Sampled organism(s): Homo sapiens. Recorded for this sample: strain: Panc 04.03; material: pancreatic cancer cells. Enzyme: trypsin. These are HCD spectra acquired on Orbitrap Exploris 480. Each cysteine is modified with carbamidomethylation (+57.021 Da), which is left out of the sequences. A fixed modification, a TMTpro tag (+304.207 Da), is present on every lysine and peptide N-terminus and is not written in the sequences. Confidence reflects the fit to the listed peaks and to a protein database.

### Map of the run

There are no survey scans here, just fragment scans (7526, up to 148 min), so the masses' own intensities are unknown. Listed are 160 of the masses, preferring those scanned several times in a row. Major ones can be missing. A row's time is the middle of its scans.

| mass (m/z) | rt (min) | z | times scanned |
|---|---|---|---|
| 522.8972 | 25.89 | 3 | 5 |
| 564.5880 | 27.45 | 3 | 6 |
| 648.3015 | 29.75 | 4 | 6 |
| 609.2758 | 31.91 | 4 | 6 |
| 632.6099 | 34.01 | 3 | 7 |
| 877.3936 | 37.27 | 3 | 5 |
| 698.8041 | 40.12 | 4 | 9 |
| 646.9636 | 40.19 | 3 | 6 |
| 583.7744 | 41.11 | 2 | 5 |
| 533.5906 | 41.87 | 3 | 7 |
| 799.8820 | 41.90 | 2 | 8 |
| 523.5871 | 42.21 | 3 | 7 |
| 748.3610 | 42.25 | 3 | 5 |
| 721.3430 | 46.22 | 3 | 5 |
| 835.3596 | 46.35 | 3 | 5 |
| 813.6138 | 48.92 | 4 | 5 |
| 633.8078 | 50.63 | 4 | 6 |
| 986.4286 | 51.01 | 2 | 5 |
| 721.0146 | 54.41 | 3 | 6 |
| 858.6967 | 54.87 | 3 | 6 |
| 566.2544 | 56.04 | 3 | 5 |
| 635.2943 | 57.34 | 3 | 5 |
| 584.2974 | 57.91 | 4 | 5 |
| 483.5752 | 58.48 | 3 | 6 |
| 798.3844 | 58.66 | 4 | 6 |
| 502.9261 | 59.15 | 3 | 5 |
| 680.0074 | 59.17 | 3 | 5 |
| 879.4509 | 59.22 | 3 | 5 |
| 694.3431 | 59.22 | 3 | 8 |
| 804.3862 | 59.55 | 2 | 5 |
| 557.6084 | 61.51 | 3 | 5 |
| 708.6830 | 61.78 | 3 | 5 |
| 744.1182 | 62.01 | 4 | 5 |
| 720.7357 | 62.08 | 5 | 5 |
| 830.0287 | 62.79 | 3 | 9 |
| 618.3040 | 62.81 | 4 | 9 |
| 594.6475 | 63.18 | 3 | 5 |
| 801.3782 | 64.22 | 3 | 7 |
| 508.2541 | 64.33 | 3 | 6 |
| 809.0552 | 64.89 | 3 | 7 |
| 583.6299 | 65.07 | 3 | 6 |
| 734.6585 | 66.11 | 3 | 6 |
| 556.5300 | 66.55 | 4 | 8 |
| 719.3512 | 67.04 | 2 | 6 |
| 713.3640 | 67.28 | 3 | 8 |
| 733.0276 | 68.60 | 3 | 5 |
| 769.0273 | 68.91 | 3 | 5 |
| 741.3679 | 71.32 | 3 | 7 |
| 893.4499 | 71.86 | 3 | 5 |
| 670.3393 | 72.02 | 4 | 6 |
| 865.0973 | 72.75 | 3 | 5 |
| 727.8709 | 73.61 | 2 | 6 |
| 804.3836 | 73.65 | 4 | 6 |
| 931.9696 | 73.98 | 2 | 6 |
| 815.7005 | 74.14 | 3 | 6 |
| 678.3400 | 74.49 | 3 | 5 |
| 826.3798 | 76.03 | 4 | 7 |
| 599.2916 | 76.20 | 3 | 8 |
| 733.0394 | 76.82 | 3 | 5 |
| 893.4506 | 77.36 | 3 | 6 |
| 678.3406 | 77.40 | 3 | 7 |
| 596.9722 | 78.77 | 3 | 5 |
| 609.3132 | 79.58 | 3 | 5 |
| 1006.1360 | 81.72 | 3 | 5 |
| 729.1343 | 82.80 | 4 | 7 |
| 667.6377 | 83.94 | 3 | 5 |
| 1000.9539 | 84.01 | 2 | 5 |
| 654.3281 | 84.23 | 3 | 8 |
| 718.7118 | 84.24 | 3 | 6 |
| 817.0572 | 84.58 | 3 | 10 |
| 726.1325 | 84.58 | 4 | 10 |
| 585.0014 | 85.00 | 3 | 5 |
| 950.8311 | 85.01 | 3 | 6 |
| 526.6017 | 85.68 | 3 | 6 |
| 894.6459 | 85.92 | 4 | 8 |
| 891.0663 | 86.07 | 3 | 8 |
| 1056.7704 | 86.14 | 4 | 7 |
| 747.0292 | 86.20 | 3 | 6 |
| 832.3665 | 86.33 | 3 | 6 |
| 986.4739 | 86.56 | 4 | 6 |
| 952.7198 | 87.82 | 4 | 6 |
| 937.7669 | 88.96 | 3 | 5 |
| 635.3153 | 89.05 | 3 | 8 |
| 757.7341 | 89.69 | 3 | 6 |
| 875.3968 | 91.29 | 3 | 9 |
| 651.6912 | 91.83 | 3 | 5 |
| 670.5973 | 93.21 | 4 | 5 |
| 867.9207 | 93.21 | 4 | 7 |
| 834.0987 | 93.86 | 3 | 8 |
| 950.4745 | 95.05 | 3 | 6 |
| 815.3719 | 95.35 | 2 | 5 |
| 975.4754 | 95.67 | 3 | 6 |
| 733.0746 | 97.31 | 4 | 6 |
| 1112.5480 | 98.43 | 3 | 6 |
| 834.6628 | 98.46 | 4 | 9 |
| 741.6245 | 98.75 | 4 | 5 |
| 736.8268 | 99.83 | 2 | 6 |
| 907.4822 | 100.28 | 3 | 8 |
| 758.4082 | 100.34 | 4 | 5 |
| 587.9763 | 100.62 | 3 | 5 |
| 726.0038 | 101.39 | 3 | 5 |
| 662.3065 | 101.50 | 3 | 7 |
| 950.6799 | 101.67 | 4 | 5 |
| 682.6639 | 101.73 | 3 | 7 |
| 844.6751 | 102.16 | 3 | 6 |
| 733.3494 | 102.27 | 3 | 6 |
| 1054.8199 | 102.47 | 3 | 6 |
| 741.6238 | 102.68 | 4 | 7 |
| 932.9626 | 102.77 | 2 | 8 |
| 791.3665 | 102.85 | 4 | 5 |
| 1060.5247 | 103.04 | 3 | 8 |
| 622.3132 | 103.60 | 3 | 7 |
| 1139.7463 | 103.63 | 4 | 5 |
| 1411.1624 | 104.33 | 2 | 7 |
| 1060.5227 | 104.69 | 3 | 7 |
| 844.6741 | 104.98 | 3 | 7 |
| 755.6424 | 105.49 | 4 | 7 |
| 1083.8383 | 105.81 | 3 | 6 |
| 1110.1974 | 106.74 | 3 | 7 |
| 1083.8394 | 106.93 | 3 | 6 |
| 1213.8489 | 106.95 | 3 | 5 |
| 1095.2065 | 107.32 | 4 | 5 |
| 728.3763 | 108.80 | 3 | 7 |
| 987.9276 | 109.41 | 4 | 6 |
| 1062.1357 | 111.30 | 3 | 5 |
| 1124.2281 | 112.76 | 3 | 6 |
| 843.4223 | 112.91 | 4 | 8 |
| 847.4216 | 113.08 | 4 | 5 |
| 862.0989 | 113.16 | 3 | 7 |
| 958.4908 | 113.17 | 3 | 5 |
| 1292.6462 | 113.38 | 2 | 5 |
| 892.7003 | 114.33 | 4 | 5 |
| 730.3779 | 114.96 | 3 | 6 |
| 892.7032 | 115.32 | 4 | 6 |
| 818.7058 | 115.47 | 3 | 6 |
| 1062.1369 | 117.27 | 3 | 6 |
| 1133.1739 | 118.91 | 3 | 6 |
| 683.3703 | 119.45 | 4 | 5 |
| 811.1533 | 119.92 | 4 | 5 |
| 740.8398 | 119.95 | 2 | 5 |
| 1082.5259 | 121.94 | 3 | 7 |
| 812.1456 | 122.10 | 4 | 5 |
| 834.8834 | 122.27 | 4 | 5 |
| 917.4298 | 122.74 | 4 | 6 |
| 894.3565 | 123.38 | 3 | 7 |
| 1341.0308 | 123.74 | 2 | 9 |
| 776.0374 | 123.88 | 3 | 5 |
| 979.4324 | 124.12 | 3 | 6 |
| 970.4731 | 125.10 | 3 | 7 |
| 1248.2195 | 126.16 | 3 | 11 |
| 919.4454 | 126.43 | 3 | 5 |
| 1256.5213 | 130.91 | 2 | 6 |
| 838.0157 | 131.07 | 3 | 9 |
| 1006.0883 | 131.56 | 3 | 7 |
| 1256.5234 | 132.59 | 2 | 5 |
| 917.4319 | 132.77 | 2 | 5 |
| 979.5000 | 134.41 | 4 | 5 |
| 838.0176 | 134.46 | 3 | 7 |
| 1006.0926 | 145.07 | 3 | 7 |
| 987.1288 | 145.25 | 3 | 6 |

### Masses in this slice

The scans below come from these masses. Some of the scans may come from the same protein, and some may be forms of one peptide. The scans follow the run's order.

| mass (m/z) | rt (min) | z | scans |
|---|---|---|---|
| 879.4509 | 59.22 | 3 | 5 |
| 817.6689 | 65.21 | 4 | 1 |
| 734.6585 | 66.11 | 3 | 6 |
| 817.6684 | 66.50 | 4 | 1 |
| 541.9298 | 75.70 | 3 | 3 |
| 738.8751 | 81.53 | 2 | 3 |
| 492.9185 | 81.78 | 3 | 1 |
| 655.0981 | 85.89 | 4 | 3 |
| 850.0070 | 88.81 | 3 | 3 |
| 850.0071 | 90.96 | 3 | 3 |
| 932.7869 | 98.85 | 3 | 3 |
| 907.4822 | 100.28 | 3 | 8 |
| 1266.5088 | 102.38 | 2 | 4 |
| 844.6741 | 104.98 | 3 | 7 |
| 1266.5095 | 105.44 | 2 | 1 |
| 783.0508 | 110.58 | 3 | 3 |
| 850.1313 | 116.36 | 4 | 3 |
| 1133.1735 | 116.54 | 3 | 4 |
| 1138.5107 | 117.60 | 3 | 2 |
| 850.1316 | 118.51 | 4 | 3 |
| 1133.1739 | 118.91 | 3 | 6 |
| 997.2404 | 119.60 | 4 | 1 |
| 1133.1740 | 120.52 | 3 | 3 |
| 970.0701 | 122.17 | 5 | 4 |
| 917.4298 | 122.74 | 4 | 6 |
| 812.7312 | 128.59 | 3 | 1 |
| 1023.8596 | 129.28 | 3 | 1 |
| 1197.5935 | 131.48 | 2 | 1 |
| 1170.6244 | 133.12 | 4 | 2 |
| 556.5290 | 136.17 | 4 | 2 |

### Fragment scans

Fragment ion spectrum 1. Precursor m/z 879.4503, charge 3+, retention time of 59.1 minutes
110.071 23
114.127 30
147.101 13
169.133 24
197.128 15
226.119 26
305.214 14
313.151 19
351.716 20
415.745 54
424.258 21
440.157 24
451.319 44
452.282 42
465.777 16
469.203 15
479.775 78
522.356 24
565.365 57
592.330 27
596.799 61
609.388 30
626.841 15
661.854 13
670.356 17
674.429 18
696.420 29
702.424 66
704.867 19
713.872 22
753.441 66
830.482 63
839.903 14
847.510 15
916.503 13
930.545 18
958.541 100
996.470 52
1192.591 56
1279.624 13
Best match: FIHQQPQSSSPVY(ph)GSSAK (strong) / FIHQQPQS(ph)SSPVYGSSAK (very weak)
The site of the modification is ambiguous.
Source protein: Paxillin (PXN, P49023)
Matched peaks (top candidate):
ion	m/z
b5	958.541
b5^2	479.775
y5	753.441
b3	702.424
b4	830.482
y8^2	596.799
b2	565.365
y8	1192.591
b4^2	415.745
y6	996.470
y1	451.319
b1	452.282
y3	609.388
y4	696.420
b7^2	592.330
internal QP	226.119
internal PVY(ph)	440.157
internal PV-CO	169.133
y2	522.356
immonium H	110.071
b10-H2O^2	713.872
b3^2	351.716
internal PQS	313.151
a5	930.545
a3	674.429
b9-H2O^2	670.356
b8-H2O^2	626.841
internal PV	197.128
y13^2	839.903
intact tag	305.214
y9	1279.624

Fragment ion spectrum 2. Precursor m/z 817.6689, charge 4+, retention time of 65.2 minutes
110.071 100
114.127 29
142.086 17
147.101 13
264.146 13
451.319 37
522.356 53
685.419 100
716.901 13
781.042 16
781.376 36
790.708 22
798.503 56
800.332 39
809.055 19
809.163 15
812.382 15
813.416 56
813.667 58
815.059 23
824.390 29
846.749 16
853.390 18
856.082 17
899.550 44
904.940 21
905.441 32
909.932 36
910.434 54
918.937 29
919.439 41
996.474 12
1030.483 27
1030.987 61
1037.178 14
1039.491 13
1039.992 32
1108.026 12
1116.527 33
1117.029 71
Best match: TSSESIY(ph)SRPGSSIPGSPGHTIYAK (moderate) / TS(ph)SESIYSRPGSSIPGSPGHTIYAK (very weak) / TSS(ph)ESIYSRPGSSIPGSPGHTIYAK (very weak)
The site of the modification is ambiguous.
Source protein: Actin-binding LIM protein 1 (ABLIM1, O14639)
Matched peaks (top candidate):
ion	m/z
immonium H	110.071
y3	685.419
b19^2 13C	1117.029
b17-H2O^2 13C	1030.987
prec-NH3^4 13C	813.667
y4	798.503
prec-NH3^4	813.416
b14-H2O^2 13C	910.434
y2	522.356
y5	899.550
b14^2 13C	919.439
y1	451.319
b14-H2O^2	909.932
b19^2	1116.527
b14^2	918.937
b17-H2O^2	1030.483
b13-H2O^2	853.390
b17^2	1039.491

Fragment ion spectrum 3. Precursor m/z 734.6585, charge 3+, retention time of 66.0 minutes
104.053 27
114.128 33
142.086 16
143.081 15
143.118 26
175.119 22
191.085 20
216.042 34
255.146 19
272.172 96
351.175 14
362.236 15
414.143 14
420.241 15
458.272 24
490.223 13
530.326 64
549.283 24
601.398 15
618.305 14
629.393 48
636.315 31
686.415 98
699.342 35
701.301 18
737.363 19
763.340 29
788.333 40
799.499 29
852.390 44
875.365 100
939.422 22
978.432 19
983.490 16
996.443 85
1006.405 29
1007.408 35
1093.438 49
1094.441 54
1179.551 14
Best match: DESTDSGLSMSSY(ph)SVPR (very strong)
Source protein: Transcriptional coactivator YAP1 (YAP1, P46937)
Matched peaks:
ion	m/z
y7	875.365
y2	272.172
b7	996.443
y9 13C	1094.441
y9	1093.438
b5	852.390
y6	788.333
y8 13C	1007.408
immonium Y(ph)	216.042
b3	636.315
y8	1006.405
immonium M	104.053
y4	458.272
b2	549.283
b6	939.422
y1	175.119
y2-NH3	255.146
b4	737.363
b7-H2O	978.432
y5	701.301
b1	420.241
b3-H2O	618.305

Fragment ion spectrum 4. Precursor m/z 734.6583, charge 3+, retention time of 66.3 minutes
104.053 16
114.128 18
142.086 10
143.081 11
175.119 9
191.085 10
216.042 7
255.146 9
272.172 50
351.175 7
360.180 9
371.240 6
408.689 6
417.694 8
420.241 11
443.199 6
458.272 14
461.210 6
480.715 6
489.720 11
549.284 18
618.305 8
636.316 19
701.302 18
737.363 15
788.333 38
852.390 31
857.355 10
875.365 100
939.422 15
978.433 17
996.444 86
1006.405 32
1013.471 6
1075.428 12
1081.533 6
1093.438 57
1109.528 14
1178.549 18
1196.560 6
Same precursor as scan 3 and at about the same time. Shared peaks include that scan's y1, y2, y4, y5, y6, y7, y8 and y9.
Best match: DESTDSGLSMSSY(ph)SVPR (very strong)
Source protein: Transcriptional coactivator YAP1 (YAP1, P46937)
Matched peaks:
ion	m/z
y7	875.365
b7	996.444
y9	1093.438
y2	272.172
y6	788.333
y8	1006.405
b5	852.390
b3	636.316
b2	549.284
b9-H2O	1178.549
y5	701.302
b7-H2O	978.433
immonium M	104.053
b6	939.422
b4	737.363
b8	1109.528
y4	458.272
y9-H2O	1075.428
b1	420.241
y7-H2O	857.355
y2-NH3	255.146
y1	175.119
b3-H2O	618.305
immonium Y(ph)	216.042
b9	1196.560
a8	1081.533
y3	371.240

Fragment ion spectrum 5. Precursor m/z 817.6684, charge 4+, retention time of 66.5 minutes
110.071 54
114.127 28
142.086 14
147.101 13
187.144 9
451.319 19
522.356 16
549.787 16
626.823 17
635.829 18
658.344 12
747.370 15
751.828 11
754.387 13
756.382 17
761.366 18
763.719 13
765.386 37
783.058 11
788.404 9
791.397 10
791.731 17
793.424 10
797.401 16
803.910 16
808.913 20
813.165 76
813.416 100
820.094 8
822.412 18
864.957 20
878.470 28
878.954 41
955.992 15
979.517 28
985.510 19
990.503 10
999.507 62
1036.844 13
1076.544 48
Best match: TSSESIYSRPGSSIPGSPGHTIY(ph)AK (strong)
Source protein: Actin-binding LIM protein 1 (ABLIM1, O14639)
Matched peaks:
ion	m/z
prec-NH3^4	813.416
prec-H2O^4	813.165
b17^2	999.507
immonium H	110.071
b19^2	1076.544
b14^2	878.954
y3	765.386
y4	878.470
y5	979.517
y1	451.319
y8^2	635.829
b13^2	822.412
y11^2	756.382
y8-H2O^2	626.823
y2	522.356
y6-H2O^2	549.787
b21^3	797.401
b16^2	955.992
y11-H2O^2	747.370
b20^3	763.719
b9^2	658.344
b17-H2O^2	990.503

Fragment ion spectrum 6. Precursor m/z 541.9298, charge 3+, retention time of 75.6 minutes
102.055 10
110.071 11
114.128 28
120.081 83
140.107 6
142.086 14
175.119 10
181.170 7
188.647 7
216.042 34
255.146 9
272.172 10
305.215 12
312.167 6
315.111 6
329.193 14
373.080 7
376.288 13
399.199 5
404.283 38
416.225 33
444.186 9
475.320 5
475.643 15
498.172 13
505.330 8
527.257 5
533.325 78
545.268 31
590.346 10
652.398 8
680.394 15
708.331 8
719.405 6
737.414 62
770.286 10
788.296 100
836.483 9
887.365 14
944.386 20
Best match: VEFGVY(ph)ESGPR (very strong)
Source protein: Phosphoinositide 3-kinase adapter protein 1 (PIK3AP1, Q6ZUJ8)
Matched peaks:
ion	m/z
y6	788.296
immonium F	120.081
b2	533.325
b4	737.414
b1	404.283
immonium Y(ph)	216.042
y4	416.225
y5	545.268
y8	944.386
b3	680.394
y3	329.193
y7	887.365
a1	376.288
intact tag	305.215
y6-H2O	770.286
immonium E	102.055
y2	272.172
y1	175.119
y2-NH3	255.146
b5	836.483
y7^2	444.186
a3	652.398
a2	505.330
internal Y(ph)E	373.080
b4-H2O	719.405
y3-NH3	312.167
y4-NH3	399.199
y5-H2O	527.257

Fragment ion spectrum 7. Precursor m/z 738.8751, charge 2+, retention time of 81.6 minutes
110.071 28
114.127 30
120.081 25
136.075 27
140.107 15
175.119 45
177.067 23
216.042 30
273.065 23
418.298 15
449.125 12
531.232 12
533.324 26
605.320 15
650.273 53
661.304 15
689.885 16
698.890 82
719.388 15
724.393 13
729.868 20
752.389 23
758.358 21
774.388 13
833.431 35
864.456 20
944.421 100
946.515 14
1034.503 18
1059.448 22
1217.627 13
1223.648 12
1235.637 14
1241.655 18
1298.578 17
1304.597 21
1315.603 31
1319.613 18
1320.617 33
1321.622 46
Best match: LDGENIY(ph)IR (very strong)
Source protein: Protein 4.1 (EPB41, P11171)
Matched peaks:
ion	m/z
y7	944.421
y1	175.119
b5	833.431
immonium Y(ph)	216.042
immonium Y	136.075
b2	533.324
y8	1059.448
y5	758.358
prec-H2O^2	729.868
prec-H3PO4^2	689.885
b1	418.298
b4	719.388
b6	946.515
y3	531.232

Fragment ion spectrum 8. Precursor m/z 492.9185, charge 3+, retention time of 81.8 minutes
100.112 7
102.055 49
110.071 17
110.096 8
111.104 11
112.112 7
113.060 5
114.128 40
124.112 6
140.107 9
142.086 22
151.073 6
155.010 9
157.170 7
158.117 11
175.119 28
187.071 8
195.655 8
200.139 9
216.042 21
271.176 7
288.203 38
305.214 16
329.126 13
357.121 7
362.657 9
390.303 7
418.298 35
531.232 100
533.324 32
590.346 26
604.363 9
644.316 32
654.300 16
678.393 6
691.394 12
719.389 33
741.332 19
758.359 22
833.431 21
The same neutral mass as scan 7, at another charge and at about the same time. Recurring here: scan 7's b1, b2, b4, b5, y1, y3 and y5.
Best match: LDGENIY(ph)IR (very strong)
Source protein: Protein 4.1 (EPB41, P11171)
Matched peaks:
ion	m/z
y3	531.232
immonium E	102.055
y2	288.203
b1	418.298
b4	719.389
y4	644.316
b2	533.324
y1	175.119
b3	590.346
y5	758.359
b5	833.431
immonium Y(ph)	216.042
y5-NH3	741.332
intact tag	305.214
internal IY(ph)-CO	329.126
a4	691.394
internal GE	187.071
a1	390.303
internal IY(ph)	357.121
y2-NH3	271.176

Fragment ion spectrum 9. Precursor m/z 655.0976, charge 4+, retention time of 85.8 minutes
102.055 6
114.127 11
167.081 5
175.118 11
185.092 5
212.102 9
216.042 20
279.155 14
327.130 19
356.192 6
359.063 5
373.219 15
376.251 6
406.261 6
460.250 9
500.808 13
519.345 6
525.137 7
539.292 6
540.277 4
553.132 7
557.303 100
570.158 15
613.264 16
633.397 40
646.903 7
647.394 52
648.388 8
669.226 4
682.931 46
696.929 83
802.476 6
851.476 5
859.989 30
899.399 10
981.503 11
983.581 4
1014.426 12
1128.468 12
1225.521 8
Best match: TLEPVRPPVVPNDY(ph)VPSPTR (very strong)
Source protein: Abl interactor 2 (ABI2, Q9NYB9)
Matched peaks:
ion	m/z
y5	557.303
b10^2	696.929
b9^2	647.394
b13^2	859.989
immonium Y(ph)	216.042
internal PND	327.130
y10^2	613.264
internal PNDY(ph)	570.158
y3	373.219
y5^2	279.155
b6^2	500.808
y9	1128.468
y8	1014.426
b14^2	981.503
y1	175.118
y7	899.399
y4	460.250
internal PN	212.102
y10	1225.521
b3	648.388
b1	406.261
y3-NH3	356.192
y5-H2O	539.292
b12^2	802.476
b2	519.345
immonium E	102.055
b13-NH3^2	851.476
internal DY(ph)	359.063
internal PS	185.092
internal PS-H2O	167.081
internal PNDY(ph)V	669.226
y5-NH3	540.277
b6-NH3	983.581

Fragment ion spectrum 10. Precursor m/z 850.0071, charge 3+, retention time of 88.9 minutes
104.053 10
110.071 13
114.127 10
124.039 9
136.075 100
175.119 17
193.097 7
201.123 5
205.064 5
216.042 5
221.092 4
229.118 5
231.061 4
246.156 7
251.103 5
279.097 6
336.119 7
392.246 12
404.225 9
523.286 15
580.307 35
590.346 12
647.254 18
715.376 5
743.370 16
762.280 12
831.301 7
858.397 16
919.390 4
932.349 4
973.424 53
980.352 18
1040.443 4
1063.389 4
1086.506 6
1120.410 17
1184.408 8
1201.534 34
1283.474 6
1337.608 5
Best match: SMGYDDLDYGM(ox)MSDY(ph)GTAR (strong)
Source protein: Catenin delta-1 (CTNND1, O60716)
Matched peaks:
ion	m/z
immonium Y	136.075
b6	973.424
b3	580.307
b8	1201.534
y8	980.352
y5	647.254
y10-CH4SO	1120.410
y1	175.119
b4	743.370
b5	858.397
b2	523.286
y6	762.280
b1	392.246
immonium M	104.053
y4	404.225
y10	1184.408
y2	246.156
y7-H2O	831.301
internal GY-CO	193.097
internal GYD	336.119
b7	1086.506
internal YD	279.097
y11-CH4SO	1283.474
a4	715.376
internal DL	229.118
internal GM(ox)	205.064
internal DL-CO	201.123
internal YD-CO	251.103
immonium Y(ph)	216.042
internal DD	231.061
internal GY	221.092
y9-CH4SO	1063.389

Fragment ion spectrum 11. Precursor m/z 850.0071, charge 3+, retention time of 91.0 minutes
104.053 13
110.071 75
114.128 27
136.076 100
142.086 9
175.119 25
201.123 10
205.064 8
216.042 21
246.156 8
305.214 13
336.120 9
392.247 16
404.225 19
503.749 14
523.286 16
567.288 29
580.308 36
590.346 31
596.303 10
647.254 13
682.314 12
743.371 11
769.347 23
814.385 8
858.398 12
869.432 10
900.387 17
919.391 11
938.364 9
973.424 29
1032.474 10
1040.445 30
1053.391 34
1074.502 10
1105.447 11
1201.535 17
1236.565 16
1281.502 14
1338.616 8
Same precursor as scan 10, but 2 min later. A modification may sit on another residue here, which would move the fragments between the two sites. Recurring here: scan 10's b3, b4, b5, b6, b8, y1, y2 and y4.
Best match: SMGYDDLDY(ph)GM(ox)MSDYGTAR (very strong)
Source protein: Catenin delta-1 (CTNND1, O60716)
Matched peaks:
ion	m/z
immonium Y	136.076
b3	580.308
y10-CH4SO	1040.445
y5	567.288
b6	973.424
y1	175.119
y7	769.347
immonium Y(ph)	216.042
y4	404.225
b8	1201.535
y8	900.387
b1	392.247
b2	523.286
immonium M	104.053
intact tag	305.214
y6	682.314
b5	858.398
b4	743.371
internal GYD	336.120
internal GM(ox)	205.064
y2	246.156

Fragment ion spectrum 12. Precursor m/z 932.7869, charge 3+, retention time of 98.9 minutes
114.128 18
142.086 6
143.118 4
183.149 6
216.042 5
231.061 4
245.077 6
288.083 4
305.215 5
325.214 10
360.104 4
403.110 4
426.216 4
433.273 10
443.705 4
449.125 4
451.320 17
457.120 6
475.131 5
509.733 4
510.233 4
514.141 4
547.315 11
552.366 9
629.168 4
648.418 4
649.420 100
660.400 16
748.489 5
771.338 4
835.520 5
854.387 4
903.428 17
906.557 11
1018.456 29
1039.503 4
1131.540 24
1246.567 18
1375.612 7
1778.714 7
Best match: QNLY(ph)DLDEDDDGIASVPTK (very strong)
Source protein: Polymerase delta-interacting protein 3 (POLDIP3, Q9BY77)
Matched peaks:
ion	m/z
y3	649.420
b5	1018.456
b6	1131.540
b7	1246.567
b4	903.428
y1	451.320
b3	660.400
y6	906.557
b2	547.315
y3^2	325.214
b1	433.273
y2	552.366
b8	1375.612
internal DE	245.077
intact tag	305.215
y5	835.520
y4	748.489
internal DEDD	475.131
immonium Y(ph)	216.042
internal DED	360.104
internal DDDG	403.110
internal DDG	288.083
internal DD	231.061

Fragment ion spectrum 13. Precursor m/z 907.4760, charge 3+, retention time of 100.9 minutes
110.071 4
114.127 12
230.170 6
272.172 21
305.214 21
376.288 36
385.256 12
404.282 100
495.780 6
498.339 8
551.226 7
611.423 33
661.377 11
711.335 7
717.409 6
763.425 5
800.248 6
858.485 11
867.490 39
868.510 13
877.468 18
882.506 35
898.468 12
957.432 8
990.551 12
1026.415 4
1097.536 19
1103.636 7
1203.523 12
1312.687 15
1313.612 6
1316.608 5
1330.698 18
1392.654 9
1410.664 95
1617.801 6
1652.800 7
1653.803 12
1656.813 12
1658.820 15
Best match: CFT(ph)VLACSSPDRLLAFLLPR (very weak) / VSSQGNLIPARPAPAPPLYS(ph)SLT (very weak)
Source protein: Maestro heat-like repeat-containing protein family member 1 (MROH1, Q8NDA8), if the peptide is right
Matched peaks (top candidate):
ion	m/z
y2	272.172
intact tag	305.214
y3	385.256
y4	498.339

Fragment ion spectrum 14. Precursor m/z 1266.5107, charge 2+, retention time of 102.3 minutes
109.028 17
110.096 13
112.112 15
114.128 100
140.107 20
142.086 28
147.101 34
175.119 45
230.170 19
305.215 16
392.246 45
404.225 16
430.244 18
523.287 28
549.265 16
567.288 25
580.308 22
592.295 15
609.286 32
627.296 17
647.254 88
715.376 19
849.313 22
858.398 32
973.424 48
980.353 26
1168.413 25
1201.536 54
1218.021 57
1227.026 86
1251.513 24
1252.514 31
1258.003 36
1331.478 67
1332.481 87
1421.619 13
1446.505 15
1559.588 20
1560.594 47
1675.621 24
Against scan 10, the neutral mass is about 15.99 Da lighter. Recurring here: that scan's b3, b5, b6, b8, y1, y4, y5 and y8. Moved by the same mass: that scan's y10 to 1168.413.
Best match: SMGYDDLDYGMMSDY(ph)GTAR (very strong)
Source protein: Catenin delta-1 (CTNND1, O60716)
Matched peaks:
ion	m/z
y5	647.254
y11 13C	1332.481
y11	1331.478
b8	1201.536
b6	973.424
b1	392.246
y1	175.119
prec-NH3^2	1258.003
b5	858.398
b2	523.287
y8	980.353
y10	1168.413
b3	580.308
y7	849.313
y13	1559.588
intact tag	305.215
y4	404.225
y12	1446.505
b10	1421.619

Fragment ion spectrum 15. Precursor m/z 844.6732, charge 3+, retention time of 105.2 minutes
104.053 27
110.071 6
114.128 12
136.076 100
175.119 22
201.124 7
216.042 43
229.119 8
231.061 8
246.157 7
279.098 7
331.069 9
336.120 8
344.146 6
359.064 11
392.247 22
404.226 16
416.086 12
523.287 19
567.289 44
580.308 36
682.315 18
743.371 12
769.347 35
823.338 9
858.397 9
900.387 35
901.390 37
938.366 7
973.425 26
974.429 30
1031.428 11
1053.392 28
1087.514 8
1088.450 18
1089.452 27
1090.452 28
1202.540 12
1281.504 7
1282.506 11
The same neutral mass as scan 14, at another charge, but 3 min later. A modification may sit on another residue here, which would move the fragments between the two sites. Recurring here: that scan's b1, b2, b3, y1 and y4.
Best match: SMGY(ph)DDLDYGMMSDYGTAR (strong) / SMGYDDLDY(ph)GMMSDYGTAR (very weak)
The site of the modification is ambiguous.
Source protein: Catenin delta-1 (CTNND1, O60716)
Matched peaks (top candidate):
ion	m/z
immonium Y	136.076
y5	567.289
immonium Y(ph)	216.042
y8 13C	901.390
b3	580.308
y7	769.347
y8	900.387
b6	1053.392
immonium M	104.053
b1	392.247
y1	175.119
b2	523.287
y10	1088.450
y6	682.315
y4	404.226
internal GY(ph)D	416.086
internal Y(ph)D	359.064
y9	1031.428
internal Y(ph)D-CO	331.069
b4	823.338
internal DD	231.061
internal DL	229.119
internal DYG	336.120
b5	938.366
internal DY	279.098
internal DL-CO	201.124
y2	246.157
b8	1281.504
internal DDL	344.146

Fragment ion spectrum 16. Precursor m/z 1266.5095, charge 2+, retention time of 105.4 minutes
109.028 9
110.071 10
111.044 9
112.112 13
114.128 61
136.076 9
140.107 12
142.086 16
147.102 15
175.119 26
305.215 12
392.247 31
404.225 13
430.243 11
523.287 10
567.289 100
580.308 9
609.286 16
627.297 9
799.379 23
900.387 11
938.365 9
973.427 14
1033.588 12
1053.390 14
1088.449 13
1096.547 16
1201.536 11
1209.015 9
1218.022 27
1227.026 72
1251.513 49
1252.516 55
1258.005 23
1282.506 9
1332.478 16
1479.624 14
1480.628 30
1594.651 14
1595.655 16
Same precursor as scan 14, but 3 min later. A modification may sit on another residue here, which would move the fragments between the two sites. Recurring here: scan 14's b1, b2, b3, y1 and y4.
Best match: SMGY(ph)DDLDYGMMSDYGTAR (very strong)
Source protein: Catenin delta-1 (CTNND1, O60716)
Matched peaks:
ion	m/z
y5	567.289
y11 13C	1252.516
y11	1251.513
b1	392.247
y1	175.119
prec-NH3^2	1258.005
y14 13C	1595.655
b6	1053.390
y14	1594.651
y13	1479.624
y4	404.225
y10	1088.449
intact tag	305.215
y8	900.387
b2	523.287
b5	938.365
b3	580.308
immonium Y	136.076

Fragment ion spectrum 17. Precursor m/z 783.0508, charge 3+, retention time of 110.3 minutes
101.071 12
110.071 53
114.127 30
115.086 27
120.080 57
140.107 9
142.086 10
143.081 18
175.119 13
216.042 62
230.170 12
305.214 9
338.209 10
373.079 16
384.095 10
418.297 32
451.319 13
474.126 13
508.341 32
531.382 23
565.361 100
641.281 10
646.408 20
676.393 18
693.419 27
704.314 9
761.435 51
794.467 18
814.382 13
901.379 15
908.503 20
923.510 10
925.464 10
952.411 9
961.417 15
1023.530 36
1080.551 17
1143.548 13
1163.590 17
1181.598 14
Best match: LLDDFDGTY(ph)ETQGGK (very strong)
Source protein: Ephrin type-A receptor 1 (EPHA1, P21709)
Matched peaks:
ion	m/z
y3	565.361
immonium Y(ph)	216.042
immonium F	120.080
b4	761.435
b6	1023.530
y2	508.341
b1	418.297
y4	693.419
b2	531.382
b5	908.503
b3	646.408
y5	794.467
y4-NH3	676.393
b7	1080.551
b8-H2O	1163.590
internal Y(ph)E	373.079
b8	1181.598
y1	451.319
internal TY(ph)E	474.126
immonium Q	101.071
y6	923.510
intact tag	305.214

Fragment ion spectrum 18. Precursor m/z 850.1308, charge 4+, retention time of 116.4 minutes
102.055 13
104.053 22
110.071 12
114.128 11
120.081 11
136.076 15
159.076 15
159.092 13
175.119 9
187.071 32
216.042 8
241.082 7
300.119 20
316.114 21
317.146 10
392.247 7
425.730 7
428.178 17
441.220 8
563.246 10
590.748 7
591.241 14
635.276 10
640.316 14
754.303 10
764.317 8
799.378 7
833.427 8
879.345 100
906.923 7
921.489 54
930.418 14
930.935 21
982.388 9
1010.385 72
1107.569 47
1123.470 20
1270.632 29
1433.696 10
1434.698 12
Best match: SY(ph)EDMIGEEVPSDQYYWAPLAQHER (very strong)
Source protein: Catenin delta-1 (CTNND1, O60716)
Matched peaks:
ion	m/z
b4	879.345
b5	1010.385
y8	921.489
y9	1107.569
internal GE	187.071
y10	1270.632
immonium M	104.053
y15^2	930.935
internal GEE	316.114
internal PSD	300.119
b6	1123.470
internal PSDQ	428.178
immonium Y	136.076
internal GE-CO	159.076
internal PSDQY	591.241
y5	640.316
immonium W	159.092
immonium E	102.055
immonium H	110.071
y11 13C	1434.698
y11	1433.696
b2	635.276
internal PSDQYY	754.303
y1	175.119
a5	982.388
y7-NH3	833.427
b3	764.317
y3	441.220
immonium Y(ph)	216.042
y7^2	425.730
b1	392.247

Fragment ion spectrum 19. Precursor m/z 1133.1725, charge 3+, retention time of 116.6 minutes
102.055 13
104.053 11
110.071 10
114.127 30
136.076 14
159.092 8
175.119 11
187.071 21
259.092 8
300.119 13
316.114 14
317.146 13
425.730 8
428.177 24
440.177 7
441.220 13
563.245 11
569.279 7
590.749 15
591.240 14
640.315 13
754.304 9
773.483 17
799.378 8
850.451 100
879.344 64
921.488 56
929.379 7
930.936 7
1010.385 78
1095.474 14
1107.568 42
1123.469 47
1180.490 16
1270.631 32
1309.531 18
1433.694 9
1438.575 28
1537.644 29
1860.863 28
The same neutral mass as scan 18, in a different charge state and at about the same time. The peaks in common include that scan's y3, y5, y7^2, y8, y9, y10, y11 and y15^2.
Best match: SY(ph)EDMIGEEVPSDQYYWAPLAQHER (very strong)
Source protein: Catenin delta-1 (CTNND1, O60716)
Matched peaks:
ion	m/z
y7	850.451
b5	1010.385
b4	879.344
y8	921.488
b6	1123.469
y9	1107.568
y10	1270.631
b10	1537.644
b9	1438.575
y15	1860.863
internal PSDQ	428.177
internal GE	187.071
b8	1309.531
b7	1180.490
internal GEE	316.114
immonium Y	136.076
a6	1095.474
internal PSDQY	591.240
immonium E	102.055
y5	640.315
internal PSD	300.119
y3	441.220
y1	175.119
immonium M	104.053
immonium H	110.071
internal PSDQYY	754.304
y11	1433.694
immonium W	159.092
internal EE	259.092
y7^2	425.730
y4	569.279
y15^2	930.936

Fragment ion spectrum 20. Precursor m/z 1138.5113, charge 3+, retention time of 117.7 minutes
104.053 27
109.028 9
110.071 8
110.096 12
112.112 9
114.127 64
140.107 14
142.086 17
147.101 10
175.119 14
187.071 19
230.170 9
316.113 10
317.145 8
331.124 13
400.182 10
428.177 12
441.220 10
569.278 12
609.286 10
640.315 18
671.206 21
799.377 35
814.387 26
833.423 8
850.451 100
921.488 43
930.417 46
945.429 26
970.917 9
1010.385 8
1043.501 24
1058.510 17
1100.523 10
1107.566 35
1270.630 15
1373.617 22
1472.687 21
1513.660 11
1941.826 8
Relative to scan 19, the neutral mass is about 16.02 Da heavier. The peaks in common include scan 19's y1, y3, y4, y5, y7, y8, y9 and y10.
Best match: SYEDMIGEEVP(ox)SDQY(ph)YWAPLAQHER (moderate) / SYEDM(ox)IGEEVPSDQY(ph)YWAPLAQHER (very weak)
The site of the modification is ambiguous.
Source protein: Catenin delta-1 (CTNND1, O60716)
Matched peaks (top candidate):
ion	m/z
y7	850.451
b5	930.417
y8	921.488
b4	799.377
y9	1107.566
immonium M	104.053
b6	1043.501
internal GE	187.071
y5	640.315
y10	1270.630
y1	175.119
internal SDQ	331.124
y4	569.278
y11	1513.660
internal GEE	316.113
y3	441.220
b7	1100.523
y7-NH3	833.423
immonium H	110.071

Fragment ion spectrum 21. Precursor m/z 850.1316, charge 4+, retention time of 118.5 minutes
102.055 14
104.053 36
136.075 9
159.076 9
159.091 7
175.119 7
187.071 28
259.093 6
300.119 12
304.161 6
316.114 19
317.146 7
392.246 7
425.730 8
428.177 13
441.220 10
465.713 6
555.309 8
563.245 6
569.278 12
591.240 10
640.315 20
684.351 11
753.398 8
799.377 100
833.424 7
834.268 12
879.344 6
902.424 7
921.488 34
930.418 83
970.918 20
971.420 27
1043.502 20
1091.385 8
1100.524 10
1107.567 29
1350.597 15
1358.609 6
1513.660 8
Same neutral mass as scan 19, at another charge, but 2 min later. A modification may sit on another residue here, which would move the fragments between the two sites. The peaks in common include that scan's y1, y3, y4, y5, y7^2, y8 and y9.
Best match: SYEDMIGEEVPSDQYY(ph)WAPLAQHER (strong) / SYEDMIGEEVPSDQY(ph)YWAPLAQHER (very weak)
The site of the modification is ambiguous.
Source protein: Catenin delta-1 (CTNND1, O60716)
Matched peaks (top candidate):
ion	m/z
b4	799.377
b5	930.418
immonium M	104.053
y8	921.488
y9	1107.567
internal GE	187.071
y15^2 13C	971.420
y15^2	970.918
b6	1043.502
y5	640.315
internal GEE	316.114
y10	1350.597
immonium E	102.055
internal PSDQ	428.177
internal PSD	300.119
y4	569.278
internal PSDQYY(ph)	834.268
b3	684.351
internal PSDQY	591.240
y3	441.220
b7	1100.524
immonium Y	136.075
internal GE-CO	159.076
b2	555.309
y6	753.398
y7^2	425.730
y11	1513.660
y1	175.119
b1	392.246
a5	902.424
immonium W	159.091
y7-NH3	833.424
y2	304.161
internal EE	259.093
b9	1358.609

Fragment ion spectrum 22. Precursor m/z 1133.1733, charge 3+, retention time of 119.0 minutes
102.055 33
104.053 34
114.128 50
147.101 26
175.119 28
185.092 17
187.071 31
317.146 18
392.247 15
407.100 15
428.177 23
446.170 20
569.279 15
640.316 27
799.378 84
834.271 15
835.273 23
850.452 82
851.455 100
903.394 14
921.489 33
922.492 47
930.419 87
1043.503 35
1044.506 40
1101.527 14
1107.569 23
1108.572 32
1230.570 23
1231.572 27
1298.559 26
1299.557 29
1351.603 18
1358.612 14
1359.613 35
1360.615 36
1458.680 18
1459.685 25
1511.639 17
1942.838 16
Best match: SYEDMIGEEVPSDQY(ph)YWAPLAQHER (weak) / SYEDMIGEEVPSDQYY(ph)WAPLAQHER (very weak) / SYEDMIGEEVPS(ph)DQYYWAPLAQHER (very weak)
The site of the modification is ambiguous.
Source protein: Catenin delta-1 (CTNND1, O60716)
Matched peaks (top candidate):
ion	m/z
b5	930.419
b4	799.378
y7	850.452
b6 13C	1044.506
b6	1043.503
immonium M	104.053
y8	921.489
immonium E	102.055
y9 13C	1108.572
y1	175.119
y5	640.316
y9	1107.569
internal PSDQ	428.177
y4	569.279
b1	392.247
internal PSDQY(ph)Y	834.271
b9	1358.612

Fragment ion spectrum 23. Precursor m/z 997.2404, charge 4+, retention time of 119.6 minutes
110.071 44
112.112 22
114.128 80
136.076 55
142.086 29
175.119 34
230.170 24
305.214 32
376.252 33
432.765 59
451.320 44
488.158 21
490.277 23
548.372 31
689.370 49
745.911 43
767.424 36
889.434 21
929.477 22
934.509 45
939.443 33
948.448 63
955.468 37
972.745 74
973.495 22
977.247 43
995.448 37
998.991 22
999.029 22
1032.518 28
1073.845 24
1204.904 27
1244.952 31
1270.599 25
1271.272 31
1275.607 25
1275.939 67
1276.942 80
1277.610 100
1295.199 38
Best match: AIYDIERPDLITYEPFY(ph)TSGYDDKQER (weak) / AIYDIERPDLITYEPFYTSGY(ph)DDKQER (very weak)
The site of the modification is ambiguous.
Source protein: Actin-binding LIM protein 1 (ABLIM1, O14639)
Matched peaks (top candidate):
ion	m/z
prec-H3PO4^4	972.745
y4^2	432.765
immonium Y	136.076
b9^2	689.370
b13^2	934.509
b10^2	745.911
y13^2	995.448
b4	767.424
y1	175.119
b1	376.252
intact tag	305.214
b26^3	1271.272
y23^3	1073.845
y5^2	490.277
b14^2	999.029
internal PFY(ph)	488.158

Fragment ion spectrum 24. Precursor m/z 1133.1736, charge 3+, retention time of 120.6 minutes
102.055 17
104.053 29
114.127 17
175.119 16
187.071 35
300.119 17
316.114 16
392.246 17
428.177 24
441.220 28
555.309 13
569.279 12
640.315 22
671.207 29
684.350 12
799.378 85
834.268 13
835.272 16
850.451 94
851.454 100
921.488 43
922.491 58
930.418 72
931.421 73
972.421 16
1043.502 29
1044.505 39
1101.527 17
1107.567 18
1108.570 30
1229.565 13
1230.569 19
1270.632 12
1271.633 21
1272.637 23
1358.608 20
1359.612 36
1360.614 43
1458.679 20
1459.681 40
The same neutral mass as scan 21, at another charge, but 2 min later. A modification may sit on another residue here, which would move the fragments between the two sites. Shared peaks include scan 21's b6, b9, y1, y3, y4, y5, y8 and y9.
Best match: SYEDMIGEEVPSDQY(ph)YWAPLAQHER (moderate) / SYEDMIGEEVPS(ph)DQYYWAPLAQHER (very weak)
The site of the modification is ambiguous.
Source protein: Catenin delta-1 (CTNND1, O60716)
Matched peaks (top candidate):
ion	m/z
y7 13C	851.454
y7	850.451
b4	799.378
b5 13C	931.421
b5	930.418
y8	921.488
internal GE	187.071
internal PSDQY(ph)	671.207
immonium M	104.053
b6	1043.502
y3	441.220
internal PSDQ	428.177
y5	640.315
b9	1358.608
y9	1107.567
internal PSD	300.119
b1	392.246
immonium E	102.055
y1	175.119
internal GEE	316.114
internal PSDQY(ph)Y	834.268
b2	555.309
b8	1229.565
y4	569.279
b3	684.350
y10	1270.632

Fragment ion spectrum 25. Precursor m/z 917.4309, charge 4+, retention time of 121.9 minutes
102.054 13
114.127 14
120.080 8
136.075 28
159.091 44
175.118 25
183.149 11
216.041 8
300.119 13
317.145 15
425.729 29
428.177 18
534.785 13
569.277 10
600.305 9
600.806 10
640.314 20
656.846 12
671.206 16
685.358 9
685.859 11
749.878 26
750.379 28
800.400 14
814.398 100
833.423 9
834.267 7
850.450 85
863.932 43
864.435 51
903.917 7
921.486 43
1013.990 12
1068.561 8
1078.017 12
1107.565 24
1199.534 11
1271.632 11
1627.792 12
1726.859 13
Compared with scan 21, this peptide measures about 269.20 Da heavier. The peaks in common include scan 21's y1, y4, y5, y7^2, y8 and y9. Moved by the same mass: scan 21's b4 to 1068.561 (b6 here), b9 to 1627.792 (b11 here).
Best match: LRSYEDMIGEEVPSDQY(ph)YWAPLAQHER (moderate) / LRSYEDMIGEEVPSDQYY(ph)WAPLAQHER (very weak)
The site of the modification is ambiguous.
Source protein: Catenin delta-1 (CTNND1, O60716)
Matched peaks (top candidate):
ion	m/z
b11^2	814.398
y7	850.450
b12^2 13C	864.435
immonium W	159.091
b12^2	863.932
y8	921.486
y7^2	425.729
immonium Y	136.075
b10^2 13C	750.379
b10^2	749.878
y1	175.118
y9	1107.565
y5	640.314
internal PSDQ	428.177
internal PSDQY(ph)	671.206
b12	1726.859
internal PSD	300.119
b6^2	534.785
immonium E	102.054
b11	1627.792
b8^2	656.846
b9^2 13C	685.859
y4	569.277
b7^2 13C	600.806
y7-NH3	833.423
b7^2	600.305
b9^2	685.358
immonium Y(ph)	216.041
b6	1068.561
internal PSDQY(ph)Y	834.267

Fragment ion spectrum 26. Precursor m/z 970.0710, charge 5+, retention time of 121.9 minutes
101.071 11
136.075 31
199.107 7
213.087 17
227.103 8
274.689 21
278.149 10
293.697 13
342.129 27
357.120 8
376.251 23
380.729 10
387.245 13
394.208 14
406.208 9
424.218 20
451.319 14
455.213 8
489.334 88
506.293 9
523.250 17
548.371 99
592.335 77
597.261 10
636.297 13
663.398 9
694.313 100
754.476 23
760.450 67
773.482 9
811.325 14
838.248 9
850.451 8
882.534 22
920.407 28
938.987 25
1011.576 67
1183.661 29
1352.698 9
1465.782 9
Best match: ALPPAQEPDEILYVNMDEGGGY(ph)PEPPGAAGGADPPTQPDPK (strong)
Matched peaks:
ion	m/z
y2	548.371
b2	489.334
y8^2	592.335
y4	760.450
b7	1011.576
immonium Y	136.075
y8	1183.661
internal EPD	342.129
y17^2	938.987
b1	376.251
b5	754.476
b6	882.534
y2^2	274.689
internal PPTQ	424.218
internal PD	213.087
internal PPAQE	523.250
y1	451.319
internal PPAQ	394.208
internal PPTQPD	636.297
immonium Q	101.071
y4^2	380.729
b11	1465.782
y3	663.398
b10	1352.698
internal EP	227.103
internal PDEI	455.213
internal PT	199.107

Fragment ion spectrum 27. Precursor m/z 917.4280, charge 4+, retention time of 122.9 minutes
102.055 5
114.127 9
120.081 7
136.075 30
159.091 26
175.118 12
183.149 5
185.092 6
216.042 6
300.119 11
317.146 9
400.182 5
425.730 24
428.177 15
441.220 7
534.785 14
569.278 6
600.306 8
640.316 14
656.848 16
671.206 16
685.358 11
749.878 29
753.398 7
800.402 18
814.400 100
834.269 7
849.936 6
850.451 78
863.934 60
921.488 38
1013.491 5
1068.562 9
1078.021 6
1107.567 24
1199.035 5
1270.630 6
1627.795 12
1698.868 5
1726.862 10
Compared with scan 21, the neutral mass is about 269.19 Da heavier. Shared peaks include scan 21's y1, y3, y4, y5, y6, y7^2, y8 and y9. Moved by the same mass: that scan's b4 to 1068.562 (b6 here), b9 to 1627.795 (b11 here).
Best match: LRSYEDMIGEEVPSDQY(ph)YWAPLAQHER (strong)
Source protein: Catenin delta-1 (CTNND1, O60716)
Matched peaks:
ion	m/z
b11^2	814.400
y7	850.451
b12^2	863.934
y8	921.488
immonium Y	136.075
b10^2	749.878
immonium W	159.091
y7^2	425.730
y9	1107.567
b8^2	656.848
internal PSDQY(ph)	671.206
internal PSDQ	428.177
b6^2	534.785
y5	640.316
b11	1627.795
y1	175.118
b9^2	685.358
internal PSD	300.119
b12	1726.862
b6	1068.562
b7^2	600.306
internal PSDQY(ph)Y	834.269
y6	753.398
y3	441.220
y10	1270.630
internal PS	185.092
y4	569.278
immonium Y(ph)	216.042
immonium E	102.055
b15^2	1013.491
b17^2	1199.035
a12	1698.868

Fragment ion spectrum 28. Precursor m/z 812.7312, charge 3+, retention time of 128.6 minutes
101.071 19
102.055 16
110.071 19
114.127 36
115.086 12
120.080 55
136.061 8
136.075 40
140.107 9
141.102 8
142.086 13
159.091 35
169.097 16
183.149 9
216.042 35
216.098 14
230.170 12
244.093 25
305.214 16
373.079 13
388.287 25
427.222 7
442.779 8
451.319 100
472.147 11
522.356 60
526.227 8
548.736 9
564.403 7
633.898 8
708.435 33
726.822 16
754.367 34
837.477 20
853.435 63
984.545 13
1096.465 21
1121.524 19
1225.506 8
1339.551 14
Best match: YDGNVY(ph)ENLFEWAK (very strong)
Source protein: Peroxisomal acyl-coenzyme A oxidase 1 (ACOX1, Q15067)
Matched peaks:
ion	m/z
y1	451.319
b5	853.435
y2	522.356
immonium F	120.080
immonium Y	136.075
immonium W	159.091
immonium Y(ph)	216.042
b4	754.367
y3	708.435
internal EN	244.093
b6	1096.465
y4	837.477
immonium E	102.055
intact tag	305.214
b8	1339.551
internal EN-CO	216.098
internal Y(ph)E	373.079
y5	984.545
internal VY(ph)E	472.147
b7	1225.506

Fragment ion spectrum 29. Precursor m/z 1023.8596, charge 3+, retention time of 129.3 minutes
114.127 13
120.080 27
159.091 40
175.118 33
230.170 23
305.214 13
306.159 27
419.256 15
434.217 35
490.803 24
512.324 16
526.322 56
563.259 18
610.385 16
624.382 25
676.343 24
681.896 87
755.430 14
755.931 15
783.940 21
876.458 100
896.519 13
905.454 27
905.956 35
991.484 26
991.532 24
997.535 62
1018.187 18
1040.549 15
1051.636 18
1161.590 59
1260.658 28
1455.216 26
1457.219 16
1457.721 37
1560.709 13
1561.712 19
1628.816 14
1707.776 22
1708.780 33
Best match: NEKAPVDFGY(ph)VGIDSILEQMR (very strong)
Source protein: Septin-9 (SEPTIN9, Q9UHD8)
Matched peaks:
ion	m/z
y7	876.458
b7^2	681.896
y10	1161.590
b4^2	526.322
b10^2 13C	905.956
y3	434.217
y14 13C	1708.780
y1	175.118
y11	1260.658
b10^2	905.454
y2	306.159
immonium F	120.080
y8	991.484
b6^2	624.382
b3^2	490.803
y5	676.343
y14	1707.776
b9^2	783.940
y13 13C	1561.712
y4	563.259
prec-NH3^3	1018.187
b4	1051.636
b8^2 13C	755.931
b1	419.256
b8^2	755.430
intact tag	305.214
y13	1560.709

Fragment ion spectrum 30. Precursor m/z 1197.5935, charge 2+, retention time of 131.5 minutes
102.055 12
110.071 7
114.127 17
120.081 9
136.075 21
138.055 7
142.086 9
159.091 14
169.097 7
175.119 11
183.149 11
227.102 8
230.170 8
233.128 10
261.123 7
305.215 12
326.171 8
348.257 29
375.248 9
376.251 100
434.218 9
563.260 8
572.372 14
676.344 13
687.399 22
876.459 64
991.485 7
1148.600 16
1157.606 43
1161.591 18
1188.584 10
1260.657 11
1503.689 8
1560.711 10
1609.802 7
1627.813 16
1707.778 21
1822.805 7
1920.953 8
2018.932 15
Relative to scan 29, the neutral mass is about 675.38 Da lighter. The peaks in common include scan 29's y4, y5, y7, y8, y10, y11, y13 and y14. Shifted by that mass: that scan's b4 to 376.251 (b1 here).
Best match: APVDFGY(ph)VGIDSILEQMR (very strong)
Source protein: Septin-9 (SEPTIN9, Q9UHD8)
Matched peaks:
ion	m/z
b1	376.251
y7	876.459
a1	348.257
b4	687.399
immonium Y	136.075
y14	1707.778
y10	1161.591
prec-H3PO4^2	1148.600
y17	2018.932
b3	572.372
y5	676.344
intact tag	305.215
immonium E	102.055
y11	1260.657
y1	175.119
y13	1560.711
prec-H2O^2	1188.584
y3	434.218
immonium F	120.081
y12	1503.689
y4	563.260
y15	1822.805
y8	991.485

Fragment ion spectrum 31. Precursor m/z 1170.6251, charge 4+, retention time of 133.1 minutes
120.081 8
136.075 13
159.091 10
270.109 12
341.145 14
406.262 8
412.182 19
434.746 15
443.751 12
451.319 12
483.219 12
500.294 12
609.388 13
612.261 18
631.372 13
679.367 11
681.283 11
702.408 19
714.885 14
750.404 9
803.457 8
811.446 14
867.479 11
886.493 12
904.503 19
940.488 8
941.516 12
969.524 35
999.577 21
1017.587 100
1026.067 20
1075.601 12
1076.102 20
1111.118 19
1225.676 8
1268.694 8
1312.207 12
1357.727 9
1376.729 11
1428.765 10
Best match: TGPAATTLPDGAAAESLVESSEVAVIGFFKDVESDSAK (very strong)
Source protein: Protein disulfide-isomerase (P4HB, P07237)
Matched peaks:
ion	m/z
b8	1017.587
y12^2	969.524
b8-H2O	999.577
y13^2	1026.067
y14^2 13C	1076.102
b5	702.408
b7	904.503
y15^2	1111.118
internal PDGAA	412.182
y5	811.446
internal PDGA	341.145
y3	609.388
b4	631.372
internal PDGAAA	483.219
y14^2	1075.601
y1	451.319
b7-H2O	886.493
internal PDG	270.109
y19^2	1312.207
y20^2	1376.729
y10^2	867.479
b13	1428.765
b12	1357.727
y6	940.488
y18^2	1268.694
b6	803.457
immonium F	120.081
b1	406.262

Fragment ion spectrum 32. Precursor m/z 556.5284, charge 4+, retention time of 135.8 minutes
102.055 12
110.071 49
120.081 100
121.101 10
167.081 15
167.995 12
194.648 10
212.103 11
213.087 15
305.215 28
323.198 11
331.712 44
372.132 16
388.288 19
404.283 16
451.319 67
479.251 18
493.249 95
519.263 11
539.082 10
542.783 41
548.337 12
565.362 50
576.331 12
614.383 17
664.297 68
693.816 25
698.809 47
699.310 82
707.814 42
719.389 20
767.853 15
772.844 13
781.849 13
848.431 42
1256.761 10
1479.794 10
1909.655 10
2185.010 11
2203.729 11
Best match: VGEEEHVY(ph)SFPNK (very strong)
Source protein: Paxillin (PXN, P49023)
Matched peaks:
ion	m/z
immonium F	120.081
b6^2	493.249
b8^2	664.297
y1	451.319
y2	565.362
immonium H	110.071
b9-H2O^2	698.809
y3^2	331.712
b5	848.431
b9^2	707.814
b7^2	542.783
intact tag	305.215
b4	719.389
b1	404.283
immonium E	102.055
y2-NH3	548.337
y3-NH3^2	323.198
internal PN	212.103

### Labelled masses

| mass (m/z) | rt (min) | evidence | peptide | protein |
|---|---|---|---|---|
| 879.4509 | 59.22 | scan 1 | FIHQQPQSSSPVY(ph)GSSAK (site uncertain) | PXN |
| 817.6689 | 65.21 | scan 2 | TSSESIY(ph)SRPGSSIPGSPGHTIYAK (site uncertain) | ABLIM1 |
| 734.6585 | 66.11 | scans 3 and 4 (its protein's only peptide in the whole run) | DESTDSGLSMSSY(ph)SVPR | YAP1 (rests on one peptide) |
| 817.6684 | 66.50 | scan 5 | TSSESIYSRPGSSIPGSPGHTIY(ph)AK | ABLIM1 |
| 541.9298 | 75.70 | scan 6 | VEFGVY(ph)ESGPR | PIK3AP1 |
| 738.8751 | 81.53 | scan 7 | LDGENIY(ph)IR | EPB41 |
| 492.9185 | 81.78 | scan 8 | LDGENIY(ph)IR | EPB41 |
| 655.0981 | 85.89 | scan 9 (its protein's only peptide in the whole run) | TLEPVRPPVVPNDY(ph)VPSPTR | ABI2 (rests on one peptide) |
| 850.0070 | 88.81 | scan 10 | SMGYDDLDYGM(ox)MSDY(ph)GTAR | CTNND1 |
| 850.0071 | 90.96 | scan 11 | SMGYDDLDY(ph)GM(ox)MSDYGTAR | CTNND1 |
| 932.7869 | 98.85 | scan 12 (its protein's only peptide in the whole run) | QNLY(ph)DLDEDDDGIASVPTK | POLDIP3 (rests on one peptide) |
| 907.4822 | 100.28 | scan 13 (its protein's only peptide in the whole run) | CFT(ph)VLACSSPDRLLAFLLPR (only a guess) | MROH1, if the peptide is right (rests on one peptide) |
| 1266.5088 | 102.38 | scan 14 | SMGYDDLDYGMMSDY(ph)GTAR | CTNND1 |
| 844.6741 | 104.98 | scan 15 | SMGY(ph)DDLDYGMMSDYGTAR (site uncertain) | CTNND1 |
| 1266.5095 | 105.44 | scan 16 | SMGY(ph)DDLDYGMMSDYGTAR | CTNND1 |
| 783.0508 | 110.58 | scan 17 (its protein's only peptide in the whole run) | LLDDFDGTY(ph)ETQGGK | EPHA1 (rests on one peptide) |
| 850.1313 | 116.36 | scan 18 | SY(ph)EDMIGEEVPSDQYYWAPLAQHER | CTNND1 |
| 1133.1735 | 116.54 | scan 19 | SY(ph)EDMIGEEVPSDQYYWAPLAQHER | CTNND1 |
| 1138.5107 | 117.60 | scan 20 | SYEDMIGEEVP(ox)SDQY(ph)YWAPLAQHER (site uncertain) | CTNND1 |
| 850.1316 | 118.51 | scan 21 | SYEDMIGEEVPSDQYY(ph)WAPLAQHER (site uncertain) | CTNND1 |
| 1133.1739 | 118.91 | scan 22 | SYEDMIGEEVPSDQY(ph)YWAPLAQHER (site uncertain) | CTNND1 |
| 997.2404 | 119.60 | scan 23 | AIYDIERPDLITYEPFY(ph)TSGYDDKQER (site uncertain) | ABLIM1 |
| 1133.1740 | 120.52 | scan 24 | SYEDMIGEEVPSDQY(ph)YWAPLAQHER (site uncertain) | CTNND1 |
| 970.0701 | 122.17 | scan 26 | ALPPAQEPDEILYVNMDEGGGY(ph)PEPPGAAGGADPPTQPDPK | - |
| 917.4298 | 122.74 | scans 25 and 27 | LRSYEDMIGEEVPSDQY(ph)YWAPLAQHER | CTNND1 |
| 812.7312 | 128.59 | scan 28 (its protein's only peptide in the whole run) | YDGNVY(ph)ENLFEWAK | ACOX1 (rests on one peptide) |
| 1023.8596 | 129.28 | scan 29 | NEKAPVDFGY(ph)VGIDSILEQMR | SEPTIN9 |
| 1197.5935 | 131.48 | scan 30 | APVDFGY(ph)VGIDSILEQMR | SEPTIN9 |
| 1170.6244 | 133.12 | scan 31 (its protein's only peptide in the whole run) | TGPAATTLPDGAAAESLVESSEVAVIGFFKDVESDSAK | P4HB (rests on one peptide) |
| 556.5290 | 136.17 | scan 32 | VGEEEHVY(ph)SFPNK | PXN |

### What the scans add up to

- Scans 1 and 32: 2 peptides of Paxillin (PXN, P49023). These scans cover residues 76-93 and 111-123 of its 591 residues.
- Scans 2, 5 and 23: 2 peptides of Actin-binding LIM protein 1 (ABLIM1, O14639). These scans cover residues 351-375 and 394-420 of its 778 residues.
- Scans 10, 11, 14, 15, 16, 18, 19, 20, 21, 22, 24, 25 and 27: 3 peptides of Catenin delta-1 (CTNND1, O60716). These scans cover residues 288-306 and 318-344 of its 968 residues.
- Scans 29 and 30: 2 peptides of Septin-9 (SEPTIN9, Q9UHD8). These scans cover residues 269-289 of its 586 residues.